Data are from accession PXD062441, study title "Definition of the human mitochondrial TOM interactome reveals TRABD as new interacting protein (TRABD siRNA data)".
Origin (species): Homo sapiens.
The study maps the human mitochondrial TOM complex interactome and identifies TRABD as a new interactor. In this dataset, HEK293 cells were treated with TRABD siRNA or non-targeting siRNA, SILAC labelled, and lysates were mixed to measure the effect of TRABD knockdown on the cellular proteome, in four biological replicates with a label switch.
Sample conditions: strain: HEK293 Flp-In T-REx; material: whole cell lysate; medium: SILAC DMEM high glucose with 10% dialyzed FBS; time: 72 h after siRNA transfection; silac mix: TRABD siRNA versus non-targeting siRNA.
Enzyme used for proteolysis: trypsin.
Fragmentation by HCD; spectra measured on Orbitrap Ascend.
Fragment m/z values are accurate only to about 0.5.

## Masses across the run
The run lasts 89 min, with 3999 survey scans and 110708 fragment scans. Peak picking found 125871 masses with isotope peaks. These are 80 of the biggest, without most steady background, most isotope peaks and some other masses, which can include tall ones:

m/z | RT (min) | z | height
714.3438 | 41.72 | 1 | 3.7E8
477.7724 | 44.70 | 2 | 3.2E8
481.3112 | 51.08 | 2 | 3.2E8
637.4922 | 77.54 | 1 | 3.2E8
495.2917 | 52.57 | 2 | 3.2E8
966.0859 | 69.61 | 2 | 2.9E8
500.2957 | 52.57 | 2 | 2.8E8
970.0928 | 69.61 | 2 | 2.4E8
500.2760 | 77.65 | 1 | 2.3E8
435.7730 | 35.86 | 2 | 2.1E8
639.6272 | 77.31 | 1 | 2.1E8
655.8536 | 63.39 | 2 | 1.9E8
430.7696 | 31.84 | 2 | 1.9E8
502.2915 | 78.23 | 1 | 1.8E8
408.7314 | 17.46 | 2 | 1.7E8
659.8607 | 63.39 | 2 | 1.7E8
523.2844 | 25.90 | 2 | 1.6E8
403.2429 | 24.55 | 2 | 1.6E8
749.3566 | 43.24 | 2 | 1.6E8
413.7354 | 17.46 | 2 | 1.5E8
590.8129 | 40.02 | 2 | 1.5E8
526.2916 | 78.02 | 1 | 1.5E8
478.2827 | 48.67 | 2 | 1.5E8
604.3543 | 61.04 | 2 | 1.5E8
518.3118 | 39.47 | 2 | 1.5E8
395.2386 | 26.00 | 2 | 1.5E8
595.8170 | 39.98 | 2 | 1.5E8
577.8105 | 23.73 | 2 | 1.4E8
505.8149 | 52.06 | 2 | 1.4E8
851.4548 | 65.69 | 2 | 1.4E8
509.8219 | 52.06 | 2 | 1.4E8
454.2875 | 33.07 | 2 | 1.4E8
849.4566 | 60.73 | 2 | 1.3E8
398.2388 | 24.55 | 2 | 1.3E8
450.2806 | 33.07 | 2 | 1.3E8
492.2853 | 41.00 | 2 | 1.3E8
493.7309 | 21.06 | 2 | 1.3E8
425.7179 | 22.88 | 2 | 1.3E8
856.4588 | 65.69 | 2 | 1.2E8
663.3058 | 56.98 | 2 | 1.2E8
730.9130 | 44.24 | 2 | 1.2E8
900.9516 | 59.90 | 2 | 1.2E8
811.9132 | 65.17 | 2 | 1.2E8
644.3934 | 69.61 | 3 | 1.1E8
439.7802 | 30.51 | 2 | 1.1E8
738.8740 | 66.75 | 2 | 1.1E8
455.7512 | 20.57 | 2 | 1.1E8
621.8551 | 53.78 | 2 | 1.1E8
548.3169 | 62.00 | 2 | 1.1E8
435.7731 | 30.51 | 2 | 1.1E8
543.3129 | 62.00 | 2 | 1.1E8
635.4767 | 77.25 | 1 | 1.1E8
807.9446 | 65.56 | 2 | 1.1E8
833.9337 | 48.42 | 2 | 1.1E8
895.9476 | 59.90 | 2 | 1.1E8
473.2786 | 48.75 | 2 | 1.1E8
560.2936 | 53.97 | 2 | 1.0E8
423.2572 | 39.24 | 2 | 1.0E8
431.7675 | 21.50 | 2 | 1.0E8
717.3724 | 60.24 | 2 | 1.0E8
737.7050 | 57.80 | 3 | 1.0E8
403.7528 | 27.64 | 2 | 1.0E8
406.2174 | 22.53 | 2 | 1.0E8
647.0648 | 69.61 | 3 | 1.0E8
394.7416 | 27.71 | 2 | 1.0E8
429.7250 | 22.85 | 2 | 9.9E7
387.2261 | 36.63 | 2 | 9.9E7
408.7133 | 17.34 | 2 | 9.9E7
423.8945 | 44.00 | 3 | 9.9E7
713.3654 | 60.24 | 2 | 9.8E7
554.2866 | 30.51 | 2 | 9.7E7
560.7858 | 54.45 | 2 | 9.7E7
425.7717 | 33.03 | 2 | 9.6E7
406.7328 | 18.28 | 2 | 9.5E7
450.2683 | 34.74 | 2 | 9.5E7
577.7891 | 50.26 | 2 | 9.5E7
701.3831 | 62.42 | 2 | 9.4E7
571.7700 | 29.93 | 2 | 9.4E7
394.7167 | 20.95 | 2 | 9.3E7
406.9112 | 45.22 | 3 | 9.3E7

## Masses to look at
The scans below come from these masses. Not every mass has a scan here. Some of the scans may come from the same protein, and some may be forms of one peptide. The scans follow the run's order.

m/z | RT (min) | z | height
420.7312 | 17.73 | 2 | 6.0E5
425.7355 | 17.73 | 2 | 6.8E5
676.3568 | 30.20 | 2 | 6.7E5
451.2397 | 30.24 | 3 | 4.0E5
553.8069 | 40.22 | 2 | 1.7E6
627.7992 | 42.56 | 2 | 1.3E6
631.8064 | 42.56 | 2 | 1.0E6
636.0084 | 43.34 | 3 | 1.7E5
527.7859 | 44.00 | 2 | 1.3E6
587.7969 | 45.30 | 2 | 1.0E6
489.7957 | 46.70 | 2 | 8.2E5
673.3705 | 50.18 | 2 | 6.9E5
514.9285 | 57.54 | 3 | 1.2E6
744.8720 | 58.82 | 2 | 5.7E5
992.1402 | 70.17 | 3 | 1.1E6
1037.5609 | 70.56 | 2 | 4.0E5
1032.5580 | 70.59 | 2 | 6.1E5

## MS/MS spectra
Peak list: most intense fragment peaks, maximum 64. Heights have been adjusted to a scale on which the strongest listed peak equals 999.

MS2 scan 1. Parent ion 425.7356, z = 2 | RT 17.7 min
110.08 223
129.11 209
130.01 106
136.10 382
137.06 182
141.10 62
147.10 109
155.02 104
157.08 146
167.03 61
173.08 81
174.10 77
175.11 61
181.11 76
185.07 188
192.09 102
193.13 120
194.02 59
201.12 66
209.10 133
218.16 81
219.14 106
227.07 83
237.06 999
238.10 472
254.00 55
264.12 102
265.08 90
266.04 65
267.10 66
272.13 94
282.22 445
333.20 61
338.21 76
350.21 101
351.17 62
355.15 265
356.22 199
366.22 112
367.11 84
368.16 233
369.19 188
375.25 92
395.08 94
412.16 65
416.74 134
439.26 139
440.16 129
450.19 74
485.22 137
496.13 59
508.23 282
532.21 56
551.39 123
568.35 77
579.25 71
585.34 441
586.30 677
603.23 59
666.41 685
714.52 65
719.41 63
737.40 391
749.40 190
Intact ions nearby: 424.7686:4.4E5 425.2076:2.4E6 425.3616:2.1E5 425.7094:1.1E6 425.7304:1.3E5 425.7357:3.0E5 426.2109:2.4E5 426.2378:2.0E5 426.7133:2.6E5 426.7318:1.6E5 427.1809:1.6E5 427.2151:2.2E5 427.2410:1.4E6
Top hit: IASAPEPR(+10) [99%]
Assignments:
110.08 223 ?
129.11 209 ?
130.01 106 ?
136.10 382 ?
137.06 182 ?
141.10 62 ?
147.10 109 ?
155.02 104 ?
157.08 146 a2
167.03 61 ?
173.08 81 ?
174.10 77 ?
175.11 61 ?
181.11 76 ?
185.07 188 y1 or b2
192.09 102 ?
193.13 120 ?
194.02 59 ?
201.12 66 ?
209.10 133 ?
218.16 81 ?
219.14 106 ?
227.07 83 ?
237.06 999 ?
238.10 472 ?
254.00 55 ?
264.12 102 y2-H2O
265.08 90 ?
266.04 65 ?
267.10 66 ?
272.13 94 b3
282.22 445 y2
333.20 61 ?
338.21 76 ?
350.21 101 ?
351.17 62 ?
355.15 265 ?
356.22 199 ?
366.22 112 ?
367.11 84 ?
368.16 233 ?
369.19 188 ?
375.25 92 ?
395.08 94 ?
412.16 65 ?
416.74 134 prec-H2O^2
439.26 139 ?
440.16 129 ?
450.19 74 ?
485.22 137 ?
496.13 59 ?
508.23 282 y4
532.21 56 ?
551.39 123 ?
568.35 77 ?
579.25 71 y5
585.34 441 ?
586.30 677 ?
603.23 59 ?
666.41 685 y6
714.52 65 ?
719.41 63 y7-H2O
737.40 391 y7
749.40 190 ?

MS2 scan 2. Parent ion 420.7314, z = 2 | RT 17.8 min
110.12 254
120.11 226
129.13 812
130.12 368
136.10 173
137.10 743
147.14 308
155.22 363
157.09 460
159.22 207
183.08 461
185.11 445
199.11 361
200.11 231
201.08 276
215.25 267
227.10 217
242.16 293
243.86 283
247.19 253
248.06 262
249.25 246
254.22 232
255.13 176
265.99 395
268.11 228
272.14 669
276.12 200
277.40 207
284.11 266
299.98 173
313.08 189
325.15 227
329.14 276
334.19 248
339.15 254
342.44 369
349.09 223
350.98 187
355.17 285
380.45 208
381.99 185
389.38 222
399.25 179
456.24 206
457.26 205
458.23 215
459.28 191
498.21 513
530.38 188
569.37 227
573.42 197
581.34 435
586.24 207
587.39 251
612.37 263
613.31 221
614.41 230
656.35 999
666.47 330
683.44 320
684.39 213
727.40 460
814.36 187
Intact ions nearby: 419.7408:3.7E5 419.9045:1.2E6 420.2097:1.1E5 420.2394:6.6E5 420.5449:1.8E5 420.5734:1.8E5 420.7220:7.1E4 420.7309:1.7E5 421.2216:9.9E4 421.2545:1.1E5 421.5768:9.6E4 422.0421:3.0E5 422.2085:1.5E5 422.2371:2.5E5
Relative to scan 1, this peptide measures about 10.01 Da lighter. Shifted by that mass: scan 1's y4 to 498.21, y6 to 656.35, y7 to 727.40.
Top hit: IASAPEPR [98%]
Assignments:
110.12 254 ?
120.11 226 ?
129.13 812 ?
130.12 368 ?
136.10 173 ?
137.10 743 ?
147.14 308 ?
155.22 363 ?
157.09 460 a2
159.22 207 ?
183.08 461 ?
185.11 445 b2
199.11 361 ?
200.11 231 ?
201.08 276 ?
215.25 267 ?
227.10 217 ?
242.16 293 ?
243.86 283 ?
247.19 253 ?
248.06 262 ?
249.25 246 ?
254.22 232 b3-H2O or y2-H2O
255.13 176 ?
265.99 395 ?
268.11 228 ?
272.14 669 y2 or b3
276.12 200 ?
277.40 207 ?
284.11 266 ?
299.98 173 ?
313.08 189 ?
325.15 227 b4-H2O
329.14 276 ?
334.19 248 ?
339.15 254 ?
342.44 369 ?
349.09 223 ?
350.98 187 ?
355.17 285 ?
380.45 208 ?
381.99 185 ?
389.38 222 ?
399.25 179 ?
456.24 206 ?
457.26 205 ?
458.23 215 ?
459.28 191 ?
498.21 513 y4
530.38 188 ?
569.37 227 y5 or b6
573.42 197 ?
581.34 435 ?
586.24 207 ?
587.39 251 ?
612.37 263 ?
613.31 221 ?
614.41 230 ?
656.35 999 y6
666.47 330 b7
683.44 320 ?
684.39 213 ?
727.40 460 y7
814.36 187 ?

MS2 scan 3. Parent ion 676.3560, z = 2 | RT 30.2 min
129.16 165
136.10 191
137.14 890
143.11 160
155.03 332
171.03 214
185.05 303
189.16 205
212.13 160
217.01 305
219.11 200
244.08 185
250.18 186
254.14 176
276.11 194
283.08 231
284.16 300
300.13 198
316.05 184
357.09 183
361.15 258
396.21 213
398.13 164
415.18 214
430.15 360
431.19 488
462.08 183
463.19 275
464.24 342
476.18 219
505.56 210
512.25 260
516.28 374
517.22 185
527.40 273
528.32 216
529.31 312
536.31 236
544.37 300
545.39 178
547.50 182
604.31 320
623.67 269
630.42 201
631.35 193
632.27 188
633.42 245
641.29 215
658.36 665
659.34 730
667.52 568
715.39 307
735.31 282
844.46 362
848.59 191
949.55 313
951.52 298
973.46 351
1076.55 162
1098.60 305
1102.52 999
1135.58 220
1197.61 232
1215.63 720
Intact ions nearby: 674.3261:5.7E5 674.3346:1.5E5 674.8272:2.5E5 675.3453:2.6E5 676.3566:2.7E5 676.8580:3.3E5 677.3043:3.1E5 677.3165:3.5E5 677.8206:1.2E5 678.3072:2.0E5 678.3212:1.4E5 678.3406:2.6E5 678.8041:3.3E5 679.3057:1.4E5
Top hit: K(+8)LEEEGEQFVK(+8) [99%]
Assignments:
129.16 165 ?
136.10 191 ?
137.14 890 y1-H2O
143.11 160 ?
155.03 332 y1
171.03 214 ?
185.05 303 ?
189.16 205 ?
212.13 160 ?
217.01 305 ?
219.11 200 ?
244.08 185 ?
250.18 186 b2
254.14 176 y2
276.11 194 ?
283.08 231 ?
284.16 300 ?
300.13 198 ?
316.05 184 ?
357.09 183 ?
361.15 258 b3-H2O
396.21 213 ?
398.13 164 ?
415.18 214 ?
430.15 360 ?
431.19 488 ?
462.08 183 ?
463.19 275 ?
464.24 342 ?
476.18 219 ?
505.56 210 ?
512.25 260 y4-NH3
516.28 374 ?
517.22 185 ?
527.40 273 ?
528.32 216 ?
529.31 312 y4
536.31 236 ?
544.37 300 ?
545.39 178 ?
547.50 182 ?
604.31 320 ?
623.67 269 ?
630.42 201 ?
631.35 193 ?
632.27 188 ?
633.42 245 ?
641.29 215 ?
658.36 665 y5
659.34 730 ?
667.52 568 prec-H2O^2
715.39 307 y6
735.31 282 ?
844.46 362 y7
848.59 191 ?
949.55 313 ?
951.52 298 b8
973.46 351 y8
1076.55 162 ?
1098.60 305 b9
1102.52 999 y9
1135.58 220 ?
1197.61 232 b10
1215.63 720 y10

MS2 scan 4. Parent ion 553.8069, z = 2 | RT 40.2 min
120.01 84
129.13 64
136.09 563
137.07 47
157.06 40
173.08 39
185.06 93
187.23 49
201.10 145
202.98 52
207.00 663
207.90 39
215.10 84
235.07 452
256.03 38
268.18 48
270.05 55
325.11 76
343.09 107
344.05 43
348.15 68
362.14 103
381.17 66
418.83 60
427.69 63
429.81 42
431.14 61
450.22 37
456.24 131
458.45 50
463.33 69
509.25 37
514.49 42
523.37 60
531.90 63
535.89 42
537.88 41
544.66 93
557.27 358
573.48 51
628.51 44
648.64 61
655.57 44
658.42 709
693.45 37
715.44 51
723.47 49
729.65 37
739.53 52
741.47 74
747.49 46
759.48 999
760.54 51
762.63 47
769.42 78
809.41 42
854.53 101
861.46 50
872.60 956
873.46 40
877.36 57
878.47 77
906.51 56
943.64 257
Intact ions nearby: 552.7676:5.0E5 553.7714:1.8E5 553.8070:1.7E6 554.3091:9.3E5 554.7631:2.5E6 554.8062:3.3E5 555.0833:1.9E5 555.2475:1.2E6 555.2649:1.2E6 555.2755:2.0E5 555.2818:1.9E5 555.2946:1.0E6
Top hit: YALTTTLSAR(+10) [99%]
Assignments:
120.01 84 ?
129.13 64 ?
136.09 563 ?
137.07 47 ?
157.06 40 ?
173.08 39 ?
185.06 93 y1
187.23 49 ?
201.10 145 ?
202.98 52 ?
207.00 663 a2
207.90 39 ?
215.10 84 ?
235.07 452 b2
256.03 38 y2
268.18 48 ?
270.05 55 ?
325.11 76 y3-H2O
343.09 107 y3
344.05 43 ?
348.15 68 b3
362.14 103 ?
381.17 66 ?
418.83 60 ?
427.69 63 ?
429.81 42 ?
431.14 61 b4-H2O
450.22 37 ?
456.24 131 y4
458.45 50 ?
463.33 69 ?
509.25 37 ?
514.49 42 ?
523.37 60 ?
531.90 63 ?
535.89 42 ?
537.88 41 ?
544.66 93 prec-H2O^2
557.27 358 y5
573.48 51 ?
628.51 44 ?
648.64 61 ?
655.57 44 ?
658.42 709 y6
693.45 37 ?
715.44 51 ?
723.47 49 ?
729.65 37 ?
739.53 52 ?
741.47 74 y7-H2O
747.49 46 ?
759.48 999 y7
760.54 51 y7 M+1
762.63 47 ?
769.42 78 ?
809.41 42 ?
854.53 101 y8-H2O
861.46 50 ?
872.60 956 y8
873.46 40 y8 M+1
877.36 57 ?
878.47 77 ?
906.51 56 ?
943.64 257 y9

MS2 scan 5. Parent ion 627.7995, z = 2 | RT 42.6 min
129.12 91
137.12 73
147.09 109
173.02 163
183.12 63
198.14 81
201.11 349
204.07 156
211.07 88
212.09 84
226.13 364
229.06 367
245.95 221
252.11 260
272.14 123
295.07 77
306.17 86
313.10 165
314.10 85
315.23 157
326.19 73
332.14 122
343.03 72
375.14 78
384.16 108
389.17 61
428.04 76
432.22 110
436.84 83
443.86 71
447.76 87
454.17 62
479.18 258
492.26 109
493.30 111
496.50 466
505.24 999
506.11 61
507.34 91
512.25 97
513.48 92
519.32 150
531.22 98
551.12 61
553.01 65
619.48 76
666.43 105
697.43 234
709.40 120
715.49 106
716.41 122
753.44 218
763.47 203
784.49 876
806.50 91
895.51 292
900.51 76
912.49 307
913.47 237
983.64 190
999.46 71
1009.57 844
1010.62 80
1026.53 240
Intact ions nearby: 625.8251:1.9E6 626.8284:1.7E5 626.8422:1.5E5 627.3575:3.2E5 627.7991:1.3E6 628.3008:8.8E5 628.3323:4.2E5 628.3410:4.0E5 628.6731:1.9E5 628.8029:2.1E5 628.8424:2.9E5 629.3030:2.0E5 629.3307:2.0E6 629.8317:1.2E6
Top hit: MNPQSAFFQGK [98%]
Assignments:
129.12 91 y1-H2O
137.12 73 ?
147.09 109 y1
173.02 163 ?
183.12 63 ?
198.14 81 ?
201.11 349 ?
204.07 156 y2
211.07 88 ?
212.09 84 ?
226.13 364 ?
229.06 367 b2-NH3
245.95 221 b2
252.11 260 ?
272.14 123 ?
295.07 77 ?
306.17 86 ?
313.10 165 ?
314.10 85 ?
315.23 157 a3 or y3-NH3
326.19 73 b3-NH3
332.14 122 y3
343.03 72 b3
375.14 78 ?
384.16 108 ?
389.17 61 ?
428.04 76 ?
432.22 110 ?
436.84 83 ?
443.86 71 ?
447.76 87 ?
454.17 62 b4-NH3
479.18 258 y4
492.26 109 ?
493.30 111 ?
496.50 466 y9-H2O^2
505.24 999 y9^2
506.11 61 ?
507.34 91 ?
512.25 97 ?
513.48 92 ?
519.32 150 ?
531.22 98 ?
551.12 61 ?
553.01 65 ?
619.48 76 ?
666.43 105 ?
697.43 234 y6
709.40 120 ?
715.49 106 ?
716.41 122 ?
753.44 218 ?
763.47 203 ?
784.49 876 y7
806.50 91 ?
895.51 292 y8-NH3 or a8
900.51 76 ?
912.49 307 y8
913.47 237 ?
983.64 190 ?
999.46 71 ?
1009.57 844 y9
1010.62 80 y9 M+1
1026.53 240 ?

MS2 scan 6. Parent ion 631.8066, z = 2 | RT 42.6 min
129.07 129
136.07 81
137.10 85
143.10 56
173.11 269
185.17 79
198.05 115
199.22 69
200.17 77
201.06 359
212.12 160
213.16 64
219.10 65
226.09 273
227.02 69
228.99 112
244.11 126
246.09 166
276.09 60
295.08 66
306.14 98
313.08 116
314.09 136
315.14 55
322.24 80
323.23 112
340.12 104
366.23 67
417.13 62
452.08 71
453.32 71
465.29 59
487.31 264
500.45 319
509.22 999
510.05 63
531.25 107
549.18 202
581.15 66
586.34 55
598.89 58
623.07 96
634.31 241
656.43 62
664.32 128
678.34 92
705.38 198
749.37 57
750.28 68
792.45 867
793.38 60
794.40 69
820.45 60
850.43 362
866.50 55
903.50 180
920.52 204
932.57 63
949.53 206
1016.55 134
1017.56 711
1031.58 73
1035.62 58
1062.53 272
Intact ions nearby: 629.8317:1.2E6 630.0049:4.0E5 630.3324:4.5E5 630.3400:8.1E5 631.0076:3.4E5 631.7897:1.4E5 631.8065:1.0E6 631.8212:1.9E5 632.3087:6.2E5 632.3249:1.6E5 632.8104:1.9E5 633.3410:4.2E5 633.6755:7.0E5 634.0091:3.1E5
Against scan 5, the neutral mass is about 8.01 Da heavier. The peaks in common include scan 5's b2. Moved by the same mass: scan 5's y2 to 212.12, y3 to 340.12, y4 to 487.31, y6 to 705.38, y7 to 792.45.
Top hit: MNPQSAFFQGK(+8) [99%]
Assignments:
129.07 129 ?
136.07 81 ?
137.10 85 y1-H2O
143.10 56 ?
173.11 269 ?
185.17 79 ?
198.05 115 ?
199.22 69 ?
200.17 77 ?
201.06 359 ?
212.12 160 y2
213.16 64 ?
219.10 65 ?
226.09 273 ?
227.02 69 ?
228.99 112 b2-NH3
244.11 126 ?
246.09 166 b2
276.09 60 ?
295.08 66 ?
306.14 98 ?
313.08 116 ?
314.09 136 ?
315.14 55 ?
322.24 80 y3-H2O
323.23 112 y3-NH3
340.12 104 y3
366.23 67 ?
417.13 62 ?
452.08 71 ?
453.32 71 b4-H2O
465.29 59 ?
487.31 264 y4
500.45 319 y9-H2O^2
509.22 999 y9^2
510.05 63 ?
531.25 107 ?
549.18 202 ?
581.15 66 ?
586.34 55 ?
598.89 58 ?
623.07 96 prec-H2O^2
634.31 241 y5
656.43 62 ?
664.32 128 ?
678.34 92 ?
705.38 198 y6
749.37 57 ?
750.28 68 ?
792.45 867 y7
793.38 60 y7 M+1
794.40 69 ?
820.45 60 ?
850.43 362 ?
866.50 55 ?
903.50 180 y8-NH3
920.52 204 y8
932.57 63 ?
949.53 206 ?
1016.55 134 ?
1017.56 711 y9
1031.58 73 ?
1035.62 58 ?
1062.53 272 ?

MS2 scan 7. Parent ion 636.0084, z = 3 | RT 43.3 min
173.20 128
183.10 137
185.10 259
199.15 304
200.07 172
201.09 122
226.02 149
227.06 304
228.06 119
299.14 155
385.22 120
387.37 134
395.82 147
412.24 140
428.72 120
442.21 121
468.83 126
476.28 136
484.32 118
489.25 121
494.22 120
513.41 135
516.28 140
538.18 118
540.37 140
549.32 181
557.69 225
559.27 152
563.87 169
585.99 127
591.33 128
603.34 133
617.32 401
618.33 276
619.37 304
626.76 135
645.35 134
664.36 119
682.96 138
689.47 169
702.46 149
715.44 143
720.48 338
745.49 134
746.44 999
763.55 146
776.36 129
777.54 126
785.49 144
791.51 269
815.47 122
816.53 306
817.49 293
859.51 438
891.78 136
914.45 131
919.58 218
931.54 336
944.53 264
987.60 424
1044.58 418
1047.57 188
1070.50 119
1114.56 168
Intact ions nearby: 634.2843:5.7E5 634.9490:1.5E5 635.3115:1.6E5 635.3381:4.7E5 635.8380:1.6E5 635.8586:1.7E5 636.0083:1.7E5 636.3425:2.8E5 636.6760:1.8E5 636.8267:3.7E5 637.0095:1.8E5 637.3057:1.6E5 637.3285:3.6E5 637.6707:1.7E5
Top hit: IR(+10)EPLTAQQLETTTER(+10) [99%]
Assignments:
173.20 128 ?
183.10 137 ?
185.10 259 y1
199.15 304 ?
200.07 172 ?
201.09 122 ?
226.02 149 ?
227.06 304 ?
228.06 119 ?
299.14 155 ?
385.22 120 ?
387.37 134 ?
395.82 147 ?
412.24 140 ?
428.72 120 ?
442.21 121 ?
468.83 126 ?
476.28 136 ?
484.32 118 ?
489.25 121 ?
494.22 120 y8^2
513.41 135 ?
516.28 140 y4
538.18 118 ?
540.37 140 ?
549.32 181 ?
557.69 225 ?
559.27 152 ?
563.87 169 ?
585.99 127 ?
591.33 128 ?
603.34 133 ?
617.32 401 y5
618.33 276 ?
619.37 304 b5
626.76 135 ?
645.35 134 b11^2
664.36 119 ?
682.96 138 ?
689.47 169 ?
702.46 149 b6-H2O
715.44 143 ?
720.48 338 b6
745.49 134 ?
746.44 999 y6
763.55 146 a7
776.36 129 ?
777.54 126 ?
785.49 144 ?
791.51 269 b7
815.47 122 ?
816.53 306 ?
817.49 293 ?
859.51 438 y7
891.78 136 ?
914.45 131 ?
919.58 218 b8
931.54 336 ?
944.53 264 ?
987.60 424 y8
1044.58 418 ?
1047.57 188 b9
1070.50 119 ?
1114.56 168 ?

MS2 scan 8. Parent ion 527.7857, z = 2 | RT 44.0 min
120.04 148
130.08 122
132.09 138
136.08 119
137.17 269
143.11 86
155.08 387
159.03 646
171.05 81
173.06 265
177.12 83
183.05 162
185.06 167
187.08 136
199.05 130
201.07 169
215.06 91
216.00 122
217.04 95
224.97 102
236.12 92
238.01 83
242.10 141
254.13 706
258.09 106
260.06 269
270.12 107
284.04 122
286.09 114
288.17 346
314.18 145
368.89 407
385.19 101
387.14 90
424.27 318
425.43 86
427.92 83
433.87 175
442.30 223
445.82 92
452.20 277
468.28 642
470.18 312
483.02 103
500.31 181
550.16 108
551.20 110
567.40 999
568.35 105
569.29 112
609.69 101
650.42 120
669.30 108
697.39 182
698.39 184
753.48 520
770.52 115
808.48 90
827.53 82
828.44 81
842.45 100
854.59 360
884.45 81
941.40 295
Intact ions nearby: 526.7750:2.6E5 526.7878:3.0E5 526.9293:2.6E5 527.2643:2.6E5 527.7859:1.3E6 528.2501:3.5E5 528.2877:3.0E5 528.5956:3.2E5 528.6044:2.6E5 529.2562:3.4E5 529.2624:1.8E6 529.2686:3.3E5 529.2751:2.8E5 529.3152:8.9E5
Top hit: EATWVVDVK(+8) [99%]
Assignments:
120.04 148 ?
130.08 122 ?
132.09 138 ?
136.08 119 ?
137.17 269 y1-H2O
143.11 86 ?
155.08 387 y1
159.03 646 immonium W
171.05 81 ?
173.06 265 a2
177.12 83 ?
183.05 162 b2-H2O
185.06 167 ?
187.08 136 ?
199.05 130 ?
201.07 169 b2
215.06 91 ?
216.00 122 ?
217.04 95 ?
224.97 102 ?
236.12 92 y2-H2O
238.01 83 ?
242.10 141 ?
254.13 706 y2
258.09 106 ?
260.06 269 ?
270.12 107 ?
284.04 122 ?
286.09 114 ?
288.17 346 ?
314.18 145 ?
368.89 407 ?
385.19 101 ?
387.14 90 ?
424.27 318 ?
425.43 86 ?
427.92 83 y7^2
433.87 175 ?
442.30 223 ?
445.82 92 ?
452.20 277 ?
468.28 642 y4
470.18 312 b4-H2O
483.02 103 ?
500.31 181 ?
550.16 108 ?
551.20 110 ?
567.40 999 y5
568.35 105 y5 M+1
569.29 112 b5-H2O
609.69 101 ?
650.42 120 ?
669.30 108 ?
697.39 182 ?
698.39 184 ?
753.48 520 y6
770.52 115 ?
808.48 90 ?
827.53 82 ?
828.44 81 ?
842.45 100 ?
854.59 360 y7
884.45 81 ?
941.40 295 ?

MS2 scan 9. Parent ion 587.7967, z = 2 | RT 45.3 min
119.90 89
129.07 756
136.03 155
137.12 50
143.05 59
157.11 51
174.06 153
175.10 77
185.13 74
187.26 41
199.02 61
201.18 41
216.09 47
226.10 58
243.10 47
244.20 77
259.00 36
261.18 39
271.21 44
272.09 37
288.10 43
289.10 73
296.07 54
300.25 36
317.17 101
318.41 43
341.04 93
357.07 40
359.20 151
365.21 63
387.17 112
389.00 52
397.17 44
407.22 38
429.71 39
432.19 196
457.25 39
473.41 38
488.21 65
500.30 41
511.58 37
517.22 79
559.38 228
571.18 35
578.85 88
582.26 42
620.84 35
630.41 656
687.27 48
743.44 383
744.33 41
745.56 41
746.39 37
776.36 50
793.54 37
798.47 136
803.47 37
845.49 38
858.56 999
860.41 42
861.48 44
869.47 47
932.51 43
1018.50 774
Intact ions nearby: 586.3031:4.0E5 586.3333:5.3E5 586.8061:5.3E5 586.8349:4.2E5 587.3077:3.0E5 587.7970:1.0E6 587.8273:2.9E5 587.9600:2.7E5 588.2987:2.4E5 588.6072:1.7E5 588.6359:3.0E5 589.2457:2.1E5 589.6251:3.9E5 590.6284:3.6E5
Top hit: (cam)-VC(cam)DIAAELAR [85%]; another sequence or form [15%]
Assignments:
119.90 89 ?
129.07 756 a1
136.03 155 ?
137.12 50 ?
143.05 59 ?
157.11 51 ?
174.06 153 ?
175.10 77 y1
185.13 74 ?
187.26 41 ?
199.02 61 ?
201.18 41 ?
216.09 47 ?
226.10 58 ?
243.10 47 ?
244.20 77 ?
259.00 36 ?
261.18 39 ?
271.21 44 ?
272.09 37 ?
288.10 43 ?
289.10 73 a2
296.07 54 ?
300.25 36 ?
317.17 101 b2
318.41 43 ?
341.04 93 ?
357.07 40 ?
359.20 151 y3
365.21 63 ?
387.17 112 ?
389.00 52 ?
397.17 44 ?
407.22 38 ?
429.71 39 y8^2
432.19 196 b3
457.25 39 ?
473.41 38 ?
488.21 65 y4
500.30 41 ?
511.58 37 ?
517.22 79 a4
559.38 228 y5
571.18 35 ?
578.85 88 prec-H2O^2
582.26 42 ?
620.84 35 ?
630.41 656 y6
687.27 48 b6
743.44 383 y7
744.33 41 y7 M+1
745.56 41 ?
746.39 37 ?
776.36 50 ?
793.54 37 ?
798.47 136 b7-H2O
803.47 37 ?
845.49 38 ?
858.56 999 y8
860.41 42 ?
861.48 44 ?
869.47 47 ?
932.51 43 ?
1018.50 774 y9

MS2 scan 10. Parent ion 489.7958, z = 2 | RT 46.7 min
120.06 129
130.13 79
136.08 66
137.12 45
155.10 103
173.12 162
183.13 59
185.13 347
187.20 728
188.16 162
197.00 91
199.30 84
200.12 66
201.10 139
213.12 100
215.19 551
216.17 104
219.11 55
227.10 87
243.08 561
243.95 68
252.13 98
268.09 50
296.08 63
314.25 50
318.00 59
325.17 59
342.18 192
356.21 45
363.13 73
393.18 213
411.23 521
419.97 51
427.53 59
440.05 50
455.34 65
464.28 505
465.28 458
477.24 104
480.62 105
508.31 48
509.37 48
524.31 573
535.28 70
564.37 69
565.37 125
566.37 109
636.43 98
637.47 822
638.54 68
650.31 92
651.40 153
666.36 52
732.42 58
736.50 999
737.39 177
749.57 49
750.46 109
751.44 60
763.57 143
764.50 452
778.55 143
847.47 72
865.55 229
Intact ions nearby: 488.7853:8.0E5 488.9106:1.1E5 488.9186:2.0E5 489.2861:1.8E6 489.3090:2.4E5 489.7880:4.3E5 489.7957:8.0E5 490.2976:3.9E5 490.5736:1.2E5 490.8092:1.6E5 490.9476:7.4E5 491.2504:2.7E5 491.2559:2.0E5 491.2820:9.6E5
Top hit: LEVIIPER(+10) [99%]
Assignments:
120.06 129 ?
130.13 79 ?
136.08 66 ?
137.12 45 ?
155.10 103 ?
173.12 162 ?
183.13 59 ?
185.13 347 y1
187.20 728 ?
188.16 162 ?
197.00 91 ?
199.30 84 ?
200.12 66 ?
201.10 139 ?
213.12 100 ?
215.19 551 a2
216.17 104 ?
219.11 55 ?
227.10 87 ?
243.08 561 b2
243.95 68 ?
252.13 98 ?
268.09 50 ?
296.08 63 y2-H2O
314.25 50 ?
318.00 59 ?
325.17 59 b3-NH3
342.18 192 b3
356.21 45 ?
363.13 73 ?
393.18 213 y3-H2O
411.23 521 y3
419.97 51 ?
427.53 59 ?
440.05 50 ?
455.34 65 b4
464.28 505 ?
465.28 458 ?
477.24 104 ?
480.62 105 prec-H2O^2
508.31 48 ?
509.37 48 ?
524.31 573 y4
535.28 70 ?
564.37 69 ?
565.37 125 ?
566.37 109 ?
636.43 98 ?
637.47 822 y5
638.54 68 y5 M+1
650.31 92 ?
651.40 153 ?
666.36 52 ?
732.42 58 ?
736.50 999 y6
737.39 177 y6 M+1
749.57 49 ?
750.46 109 ?
751.44 60 ?
763.57 143 ?
764.50 452 ?
778.55 143 ?
847.47 72 y7-H2O
865.55 229 y7

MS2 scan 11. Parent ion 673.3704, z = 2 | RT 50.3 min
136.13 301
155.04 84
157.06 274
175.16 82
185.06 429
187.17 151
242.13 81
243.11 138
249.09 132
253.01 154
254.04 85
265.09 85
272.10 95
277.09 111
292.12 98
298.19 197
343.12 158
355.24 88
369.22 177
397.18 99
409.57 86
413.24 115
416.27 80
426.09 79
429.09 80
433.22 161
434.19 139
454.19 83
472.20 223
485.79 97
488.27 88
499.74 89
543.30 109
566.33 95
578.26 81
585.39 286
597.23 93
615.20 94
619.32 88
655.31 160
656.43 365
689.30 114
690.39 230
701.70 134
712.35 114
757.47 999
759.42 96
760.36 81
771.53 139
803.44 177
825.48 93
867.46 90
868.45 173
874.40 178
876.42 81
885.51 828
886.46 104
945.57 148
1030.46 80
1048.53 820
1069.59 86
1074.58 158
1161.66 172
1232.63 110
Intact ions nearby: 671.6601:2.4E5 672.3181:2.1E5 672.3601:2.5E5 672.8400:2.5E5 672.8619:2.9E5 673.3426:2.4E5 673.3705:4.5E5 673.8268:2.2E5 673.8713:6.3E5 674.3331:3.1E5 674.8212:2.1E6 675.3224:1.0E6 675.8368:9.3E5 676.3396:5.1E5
Top hit: LALYQTAIESAR(+10) [99%]
Assignments:
136.13 301 immonium Y
155.04 84 ?
157.06 274 a2
175.16 82 ?
185.06 429 y1 or b2
187.17 151 ?
242.13 81 ?
243.11 138 ?
249.09 132 ?
253.01 154 ?
254.04 85 ?
265.09 85 ?
272.10 95 ?
277.09 111 ?
292.12 98 ?
298.19 197 b3
343.12 158 y3
355.24 88 ?
369.22 177 ?
397.18 99 ?
409.57 86 ?
413.24 115 ?
416.27 80 ?
426.09 79 ?
429.09 80 ?
433.22 161 a4
434.19 139 ?
454.19 83 y4-H2O
472.20 223 y4
485.79 97 ?
488.27 88 ?
499.74 89 ?
543.30 109 ?
566.33 95 ?
578.26 81 ?
585.39 286 y5
597.23 93 ?
615.20 94 ?
619.32 88 ?
655.31 160 ?
656.43 365 y6
689.30 114 ?
690.39 230 b6
701.70 134 ?
712.35 114 ?
757.47 999 y7
759.42 96 ?
760.36 81 ?
771.53 139 ?
803.44 177 ?
825.48 93 ?
867.46 90 y8-H2O
868.45 173 y8-NH3
874.40 178 b8
876.42 81 ?
885.51 828 y8
886.46 104 y8 M+1
945.57 148 ?
1030.46 80 ?
1048.53 820 y9
1069.59 86 ?
1074.58 158 ?
1161.66 172 y10 or b11
1232.63 110 y11

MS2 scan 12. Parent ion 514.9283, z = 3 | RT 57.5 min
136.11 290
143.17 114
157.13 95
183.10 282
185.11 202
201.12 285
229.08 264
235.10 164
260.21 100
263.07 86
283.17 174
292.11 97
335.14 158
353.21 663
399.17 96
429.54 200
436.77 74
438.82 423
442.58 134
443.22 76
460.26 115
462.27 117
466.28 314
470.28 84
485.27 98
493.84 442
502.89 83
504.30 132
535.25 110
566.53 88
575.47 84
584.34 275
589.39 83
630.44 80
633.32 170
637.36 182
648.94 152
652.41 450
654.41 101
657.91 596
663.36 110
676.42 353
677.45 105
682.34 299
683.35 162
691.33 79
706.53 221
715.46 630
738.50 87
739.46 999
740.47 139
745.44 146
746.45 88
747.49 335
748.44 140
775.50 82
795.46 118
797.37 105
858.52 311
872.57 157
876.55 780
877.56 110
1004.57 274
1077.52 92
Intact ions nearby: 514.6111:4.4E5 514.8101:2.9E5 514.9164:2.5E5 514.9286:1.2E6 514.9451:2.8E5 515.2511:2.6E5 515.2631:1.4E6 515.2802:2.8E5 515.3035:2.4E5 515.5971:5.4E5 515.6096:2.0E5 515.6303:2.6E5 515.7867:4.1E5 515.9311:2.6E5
Top hit: LDFYQHSWLPAR(+10) [99%]
Assignments:
136.11 290 immonium Y
143.17 114 ?
157.13 95 ?
183.10 282 ?
185.11 202 y1
201.12 285 a2
229.08 264 b2
235.10 164 ?
260.21 100 ?
263.07 86 ?
283.17 174 ?
292.11 97 ?
335.14 158 ?
353.21 663 y3
399.17 96 ?
429.54 200 ?
436.77 74 ?
438.82 423 y7^2
442.58 134 ?
443.22 76 ?
460.26 115 ?
462.27 117 ?
466.28 314 y4
470.28 84 ?
485.27 98 ?
493.84 442 y8-H2O^2
502.89 83 y8^2
504.30 132 ?
535.25 110 ?
566.53 88 ?
575.47 84 y9-H2O^2
584.34 275 y9^2
589.39 83 ?
630.44 80 ?
633.32 170 ?
637.36 182 ?
648.94 152 y10-H2O^2
652.41 450 y5
654.41 101 ?
657.91 596 y10^2
663.36 110 ?
676.42 353 ?
677.45 105 ?
682.34 299 ?
683.35 162 ?
691.33 79 ?
706.53 221 y11-H2O^2
715.46 630 y11^2
738.50 87 ?
739.46 999 y6
740.47 139 y6 M+1
745.44 146 ?
746.45 88 ?
747.49 335 ?
748.44 140 ?
775.50 82 ?
795.46 118 ?
797.37 105 ?
858.52 311 ?
872.57 157 ?
876.55 780 y7
877.56 110 y7 M+1
1004.57 274 y8
1077.52 92 b8

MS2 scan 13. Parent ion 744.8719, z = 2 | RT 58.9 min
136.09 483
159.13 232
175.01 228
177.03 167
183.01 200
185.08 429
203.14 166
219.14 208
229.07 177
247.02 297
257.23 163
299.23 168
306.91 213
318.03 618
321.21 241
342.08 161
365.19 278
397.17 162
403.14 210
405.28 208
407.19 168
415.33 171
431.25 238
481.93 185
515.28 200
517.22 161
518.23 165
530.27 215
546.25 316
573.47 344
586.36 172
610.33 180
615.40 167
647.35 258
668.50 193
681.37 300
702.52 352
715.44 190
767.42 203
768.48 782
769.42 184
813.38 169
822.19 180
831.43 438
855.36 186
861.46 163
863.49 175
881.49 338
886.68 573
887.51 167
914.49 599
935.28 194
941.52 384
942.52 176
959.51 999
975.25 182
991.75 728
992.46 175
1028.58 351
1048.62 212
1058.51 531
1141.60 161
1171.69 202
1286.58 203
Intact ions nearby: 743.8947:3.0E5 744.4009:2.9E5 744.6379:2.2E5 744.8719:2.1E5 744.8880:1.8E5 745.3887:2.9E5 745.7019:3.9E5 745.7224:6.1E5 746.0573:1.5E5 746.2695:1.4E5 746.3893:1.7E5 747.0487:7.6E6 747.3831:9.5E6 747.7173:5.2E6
Top hit: AMDLVQEEFLQR(+10) [99%]
Assignments:
136.09 483 ?
159.13 232 ?
175.01 228 a2
177.03 167 ?
183.01 200 ?
185.08 429 y1 or b2-H2O
203.14 166 b2
219.14 208 ?
229.07 177 ?
247.02 297 ?
257.23 163 ?
299.23 168 ?
306.91 213 ?
318.03 618 b3
321.21 241 ?
342.08 161 ?
365.19 278 ?
397.17 162 ?
403.14 210 a4
405.28 208 ?
407.19 168 ?
415.33 171 ?
431.25 238 b4
481.93 185 ?
515.28 200 ?
517.22 161 ?
518.23 165 ?
530.27 215 b5
546.25 316 ?
573.47 344 y4
586.36 172 y9^2
610.33 180 ?
615.40 167 ?
647.35 258 ?
668.50 193 ?
681.37 300 ?
702.52 352 y5
715.44 190 ?
767.42 203 ?
768.48 782 ?
769.42 184 ?
813.38 169 y6-H2O
822.19 180 ?
831.43 438 y6
855.36 186 ?
861.46 163 ?
863.49 175 ?
881.49 338 ?
886.68 573 ?
887.51 167 ?
914.49 599 ?
935.28 194 ?
941.52 384 ?
942.52 176 ?
959.51 999 y7
975.25 182 ?
991.75 728 ?
992.46 175 ?
1028.58 351 ?
1048.62 212 ?
1058.51 531 y8
1141.60 161 ?
1171.69 202 y9
1286.58 203 y10 or b11-H2O

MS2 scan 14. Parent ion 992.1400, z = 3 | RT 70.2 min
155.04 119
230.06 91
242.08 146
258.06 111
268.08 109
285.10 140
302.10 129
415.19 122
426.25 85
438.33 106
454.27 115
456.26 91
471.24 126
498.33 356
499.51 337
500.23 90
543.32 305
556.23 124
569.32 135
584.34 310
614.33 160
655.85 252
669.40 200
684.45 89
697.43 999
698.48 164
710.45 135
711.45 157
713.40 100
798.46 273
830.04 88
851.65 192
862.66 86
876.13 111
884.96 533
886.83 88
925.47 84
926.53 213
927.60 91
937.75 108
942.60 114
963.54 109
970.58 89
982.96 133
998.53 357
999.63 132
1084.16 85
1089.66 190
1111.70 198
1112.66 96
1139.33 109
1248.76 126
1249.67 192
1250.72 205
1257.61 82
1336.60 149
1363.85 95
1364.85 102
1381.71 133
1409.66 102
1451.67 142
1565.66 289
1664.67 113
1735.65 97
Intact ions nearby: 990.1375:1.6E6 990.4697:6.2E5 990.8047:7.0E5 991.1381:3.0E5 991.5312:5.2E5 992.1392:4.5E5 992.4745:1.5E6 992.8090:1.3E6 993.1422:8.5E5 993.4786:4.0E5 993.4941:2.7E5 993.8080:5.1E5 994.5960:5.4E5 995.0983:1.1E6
Top hit: HFADLLPGFLQAVNDSC(cam)YQNDDSVLK(+8) [99%]
Assignments:
155.04 119 y1
230.06 91 ?
242.08 146 ?
258.06 111 ?
268.08 109 ?
285.10 140 b2
302.10 129 ?
415.19 122 ?
426.25 85 b8^2
438.33 106 ?
454.27 115 y4
456.26 91 ?
471.24 126 b4
498.33 356 ?
499.51 337 ?
500.23 90 ?
543.32 305 ?
556.23 124 ?
569.32 135 y5
584.34 310 b5
614.33 160 ?
655.85 252 b12^2
669.40 200 ?
684.45 89 y6
697.43 999 b6
698.48 164 b6 M+1
710.45 135 ?
711.45 157 ?
713.40 100 ?
798.46 273 y7
830.04 88 ?
851.65 192 ?
862.66 86 ?
876.13 111 ?
884.96 533 ?
886.83 88 ?
925.47 84 ?
926.53 213 y8
927.60 91 y8 M+1
937.75 108 ?
942.60 114 ?
963.54 109 ?
970.58 89 a9
982.96 133 ?
998.53 357 b9
999.63 132 b9 M+1
1084.16 85 ?
1089.66 190 y9
1111.70 198 b10
1112.66 96 b10 M+1
1139.33 109 ?
1248.76 126 ?
1249.67 192 y10
1250.72 205 ?
1257.61 82 ?
1336.60 149 y11
1363.85 95 ?
1364.85 102 ?
1381.71 133 ?
1409.66 102 b13
1451.67 142 y12
1565.66 289 y13
1664.67 113 y14
1735.65 97 ?

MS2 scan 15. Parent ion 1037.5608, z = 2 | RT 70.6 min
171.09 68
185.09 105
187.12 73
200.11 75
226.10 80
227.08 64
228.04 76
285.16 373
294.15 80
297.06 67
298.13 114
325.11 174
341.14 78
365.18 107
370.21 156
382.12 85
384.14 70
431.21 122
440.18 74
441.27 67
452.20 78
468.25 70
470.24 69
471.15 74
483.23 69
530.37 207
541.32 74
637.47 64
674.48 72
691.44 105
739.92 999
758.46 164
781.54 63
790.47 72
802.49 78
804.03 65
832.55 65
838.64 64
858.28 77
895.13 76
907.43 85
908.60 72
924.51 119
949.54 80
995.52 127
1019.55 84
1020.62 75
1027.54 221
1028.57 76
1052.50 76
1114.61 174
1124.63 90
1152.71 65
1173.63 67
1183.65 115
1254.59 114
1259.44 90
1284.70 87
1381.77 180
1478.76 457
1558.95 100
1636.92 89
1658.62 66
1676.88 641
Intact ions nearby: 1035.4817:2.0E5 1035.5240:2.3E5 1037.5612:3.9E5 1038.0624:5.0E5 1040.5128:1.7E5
Top hit: GINLPTPPGLSPGDLDVFVR(+10) [99%]
Assignments:
171.09 68 b2
185.09 105 y1
187.12 73 ?
200.11 75 ?
226.10 80 ?
227.08 64 ?
228.04 76 ?
285.16 373 b3
294.15 80 ?
297.06 67 ?
298.13 114 ?
325.11 174 ?
341.14 78 ?
365.18 107 ?
370.21 156 a4
382.12 85 ?
384.14 70 ?
431.21 122 y3
440.18 74 ?
441.27 67 ?
452.20 78 ?
468.25 70 ?
470.24 69 ?
471.15 74 ?
483.23 69 ?
530.37 207 y4
541.32 74 ?
637.47 64 ?
674.48 72 ?
691.44 105 y13^2
739.92 999 y14^2
758.46 164 y6
781.54 63 y15-H2O^2
790.47 72 b8
802.49 78 ?
804.03 65 ?
832.55 65 ?
838.64 64 ?
858.28 77 ?
895.13 76 ?
907.43 85 ?
908.60 72 ?
924.51 119 ?
949.54 80 ?
995.52 127 ?
1019.55 84 a11
1020.62 75 ?
1027.54 221 y9
1028.57 76 ?
1052.50 76 ?
1114.61 174 y10
1124.63 90 ?
1152.71 65 ?
1173.63 67 a13
1183.65 115 b13-H2O
1254.59 114 ?
1259.44 90 ?
1284.70 87 y12
1381.77 180 y13
1478.76 457 y14
1558.95 100 ?
1636.92 89 ?
1658.62 66 ?
1676.88 641 y16

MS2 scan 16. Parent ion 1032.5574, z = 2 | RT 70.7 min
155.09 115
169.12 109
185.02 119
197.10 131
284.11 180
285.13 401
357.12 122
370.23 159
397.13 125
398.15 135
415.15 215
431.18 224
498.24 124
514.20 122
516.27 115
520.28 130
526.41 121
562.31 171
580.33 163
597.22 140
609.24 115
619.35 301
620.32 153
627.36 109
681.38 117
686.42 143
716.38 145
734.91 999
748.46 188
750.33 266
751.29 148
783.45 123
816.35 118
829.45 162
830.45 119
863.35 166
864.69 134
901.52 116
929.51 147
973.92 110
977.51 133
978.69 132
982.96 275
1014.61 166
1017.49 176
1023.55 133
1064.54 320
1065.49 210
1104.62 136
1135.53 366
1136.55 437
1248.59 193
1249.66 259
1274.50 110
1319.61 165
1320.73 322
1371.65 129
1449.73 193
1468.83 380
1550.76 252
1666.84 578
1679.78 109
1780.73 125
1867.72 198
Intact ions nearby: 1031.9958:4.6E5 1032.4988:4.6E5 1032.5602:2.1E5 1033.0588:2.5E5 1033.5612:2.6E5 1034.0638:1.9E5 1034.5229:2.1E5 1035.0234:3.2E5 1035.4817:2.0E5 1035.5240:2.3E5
Relative to scan 15, this peptide measures about 10.01 Da lighter. Recurring here: scan 15's b3. Shifted by that mass: that scan's y4 to 520.28, y6 to 748.46, y9 to 1017.49, y10 to 1104.62, y13 to 1371.65.
Top hit: GINLPTPPGLSPGDLDVFVR [99%]
Assignments:
155.09 115 ?
169.12 109 ?
185.02 119 ?
197.10 131 ?
284.11 180 ?
285.13 401 b3
357.12 122 ?
370.23 159 a4
397.13 125 ?
398.15 135 b4
415.15 215 ?
431.18 224 ?
498.24 124 ?
514.20 122 ?
516.27 115 ?
520.28 130 y4
526.41 121 ?
562.31 171 ?
580.33 163 ?
597.22 140 ?
609.24 115 y11^2
619.35 301 ?
620.32 153 ?
627.36 109 ?
681.38 117 ?
686.42 143 y13^2
716.38 145 ?
734.91 999 y14^2
748.46 188 y6
750.33 266 ?
751.29 148 ?
783.45 123 ?
816.35 118 ?
829.45 162 b9-H2O
830.45 119 ?
863.35 166 y7
864.69 134 ?
901.52 116 ?
929.51 147 ?
973.92 110 ?
977.51 133 ?
978.69 132 ?
982.96 275 ?
1014.61 166 ?
1017.49 176 y9
1023.55 133 prec-H2O^2
1064.54 320 ?
1065.49 210 ?
1104.62 136 y10
1135.53 366 ?
1136.55 437 ?
1248.59 193 ?
1249.66 259 ?
1274.50 110 ?
1319.61 165 ?
1320.73 322 ?
1371.65 129 y13
1449.73 193 ?
1468.83 380 y14
1550.76 252 ?
1666.84 578 y16
1679.78 109 ?
1780.73 125 ?
1867.72 198 ?

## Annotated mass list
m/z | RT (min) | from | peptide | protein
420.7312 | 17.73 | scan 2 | IASAPEPR | CC2D1A
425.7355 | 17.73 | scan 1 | IASAPEPR(+10) | CC2D1A
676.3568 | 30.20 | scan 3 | K(+8)LEEEGEQFVK(+8) | SCP2
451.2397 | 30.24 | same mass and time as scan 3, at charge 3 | K(+8)LEEEGEQFVK(+8) | SCP2
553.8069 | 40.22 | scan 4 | YALTTTLSAR(+10) | MYG1
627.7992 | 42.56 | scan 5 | MNPQSAFFQGK | SCP2
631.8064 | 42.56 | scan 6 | MNPQSAFFQGK(+8) | SCP2
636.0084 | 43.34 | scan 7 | IR(+10)EPLTAQQLETTTER(+10) | CC2D1A
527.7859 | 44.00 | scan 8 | EATWVVDVK(+8) | SCP2
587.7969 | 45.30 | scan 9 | (cam)-VC(cam)DIAAELAR | IPO5
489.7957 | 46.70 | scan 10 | LEVIIPER(+10) | UBE2T
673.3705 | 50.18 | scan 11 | LALYQTAIESAR(+10) | CC2D1A
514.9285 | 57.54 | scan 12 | LDFYQHSWLPAR(+10) | MYG1
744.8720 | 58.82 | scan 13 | AMDLVQEEFLQR(+10) | MYG1
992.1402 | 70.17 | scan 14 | HFADLLPGFLQAVNDSC(cam)YQNDDSVLK(+8) | IPO5
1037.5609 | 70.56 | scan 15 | GINLPTPPGLSPGDLDVFVR(+10) | CC2D1A
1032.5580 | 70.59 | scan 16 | GINLPTPPGLSPGDLDVFVR | CC2D1A

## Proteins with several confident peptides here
- Scans 1, 2, 7, 11, 15 and 16: 4 peptides of Coiled-coil and C2 domain-containing protein 1A (CC2D1A, Q6P1N0). These scans cover residues 144-155, 218-225, 664-683 and 790-805 of its 951 residues.
- Scans 3, 5, 6 and 8: 3 peptides of Sterol carrier protein 2 (SCP2, P22307). These scans cover residues 443-453, 471-479 and 512-522 of its 547 residues.
- Scans 4, 12 and 13: 3 peptides of MYG1 exonuclease (MYG1, Q9HB07). These scans cover residues 189-198 and 220-243 of its 376 residues.
- Scans 9 and 14: 2 peptides of Importin-5 (IPO5, O00410). These scans cover residues 109-118 and 213-238 of its 1097 residues.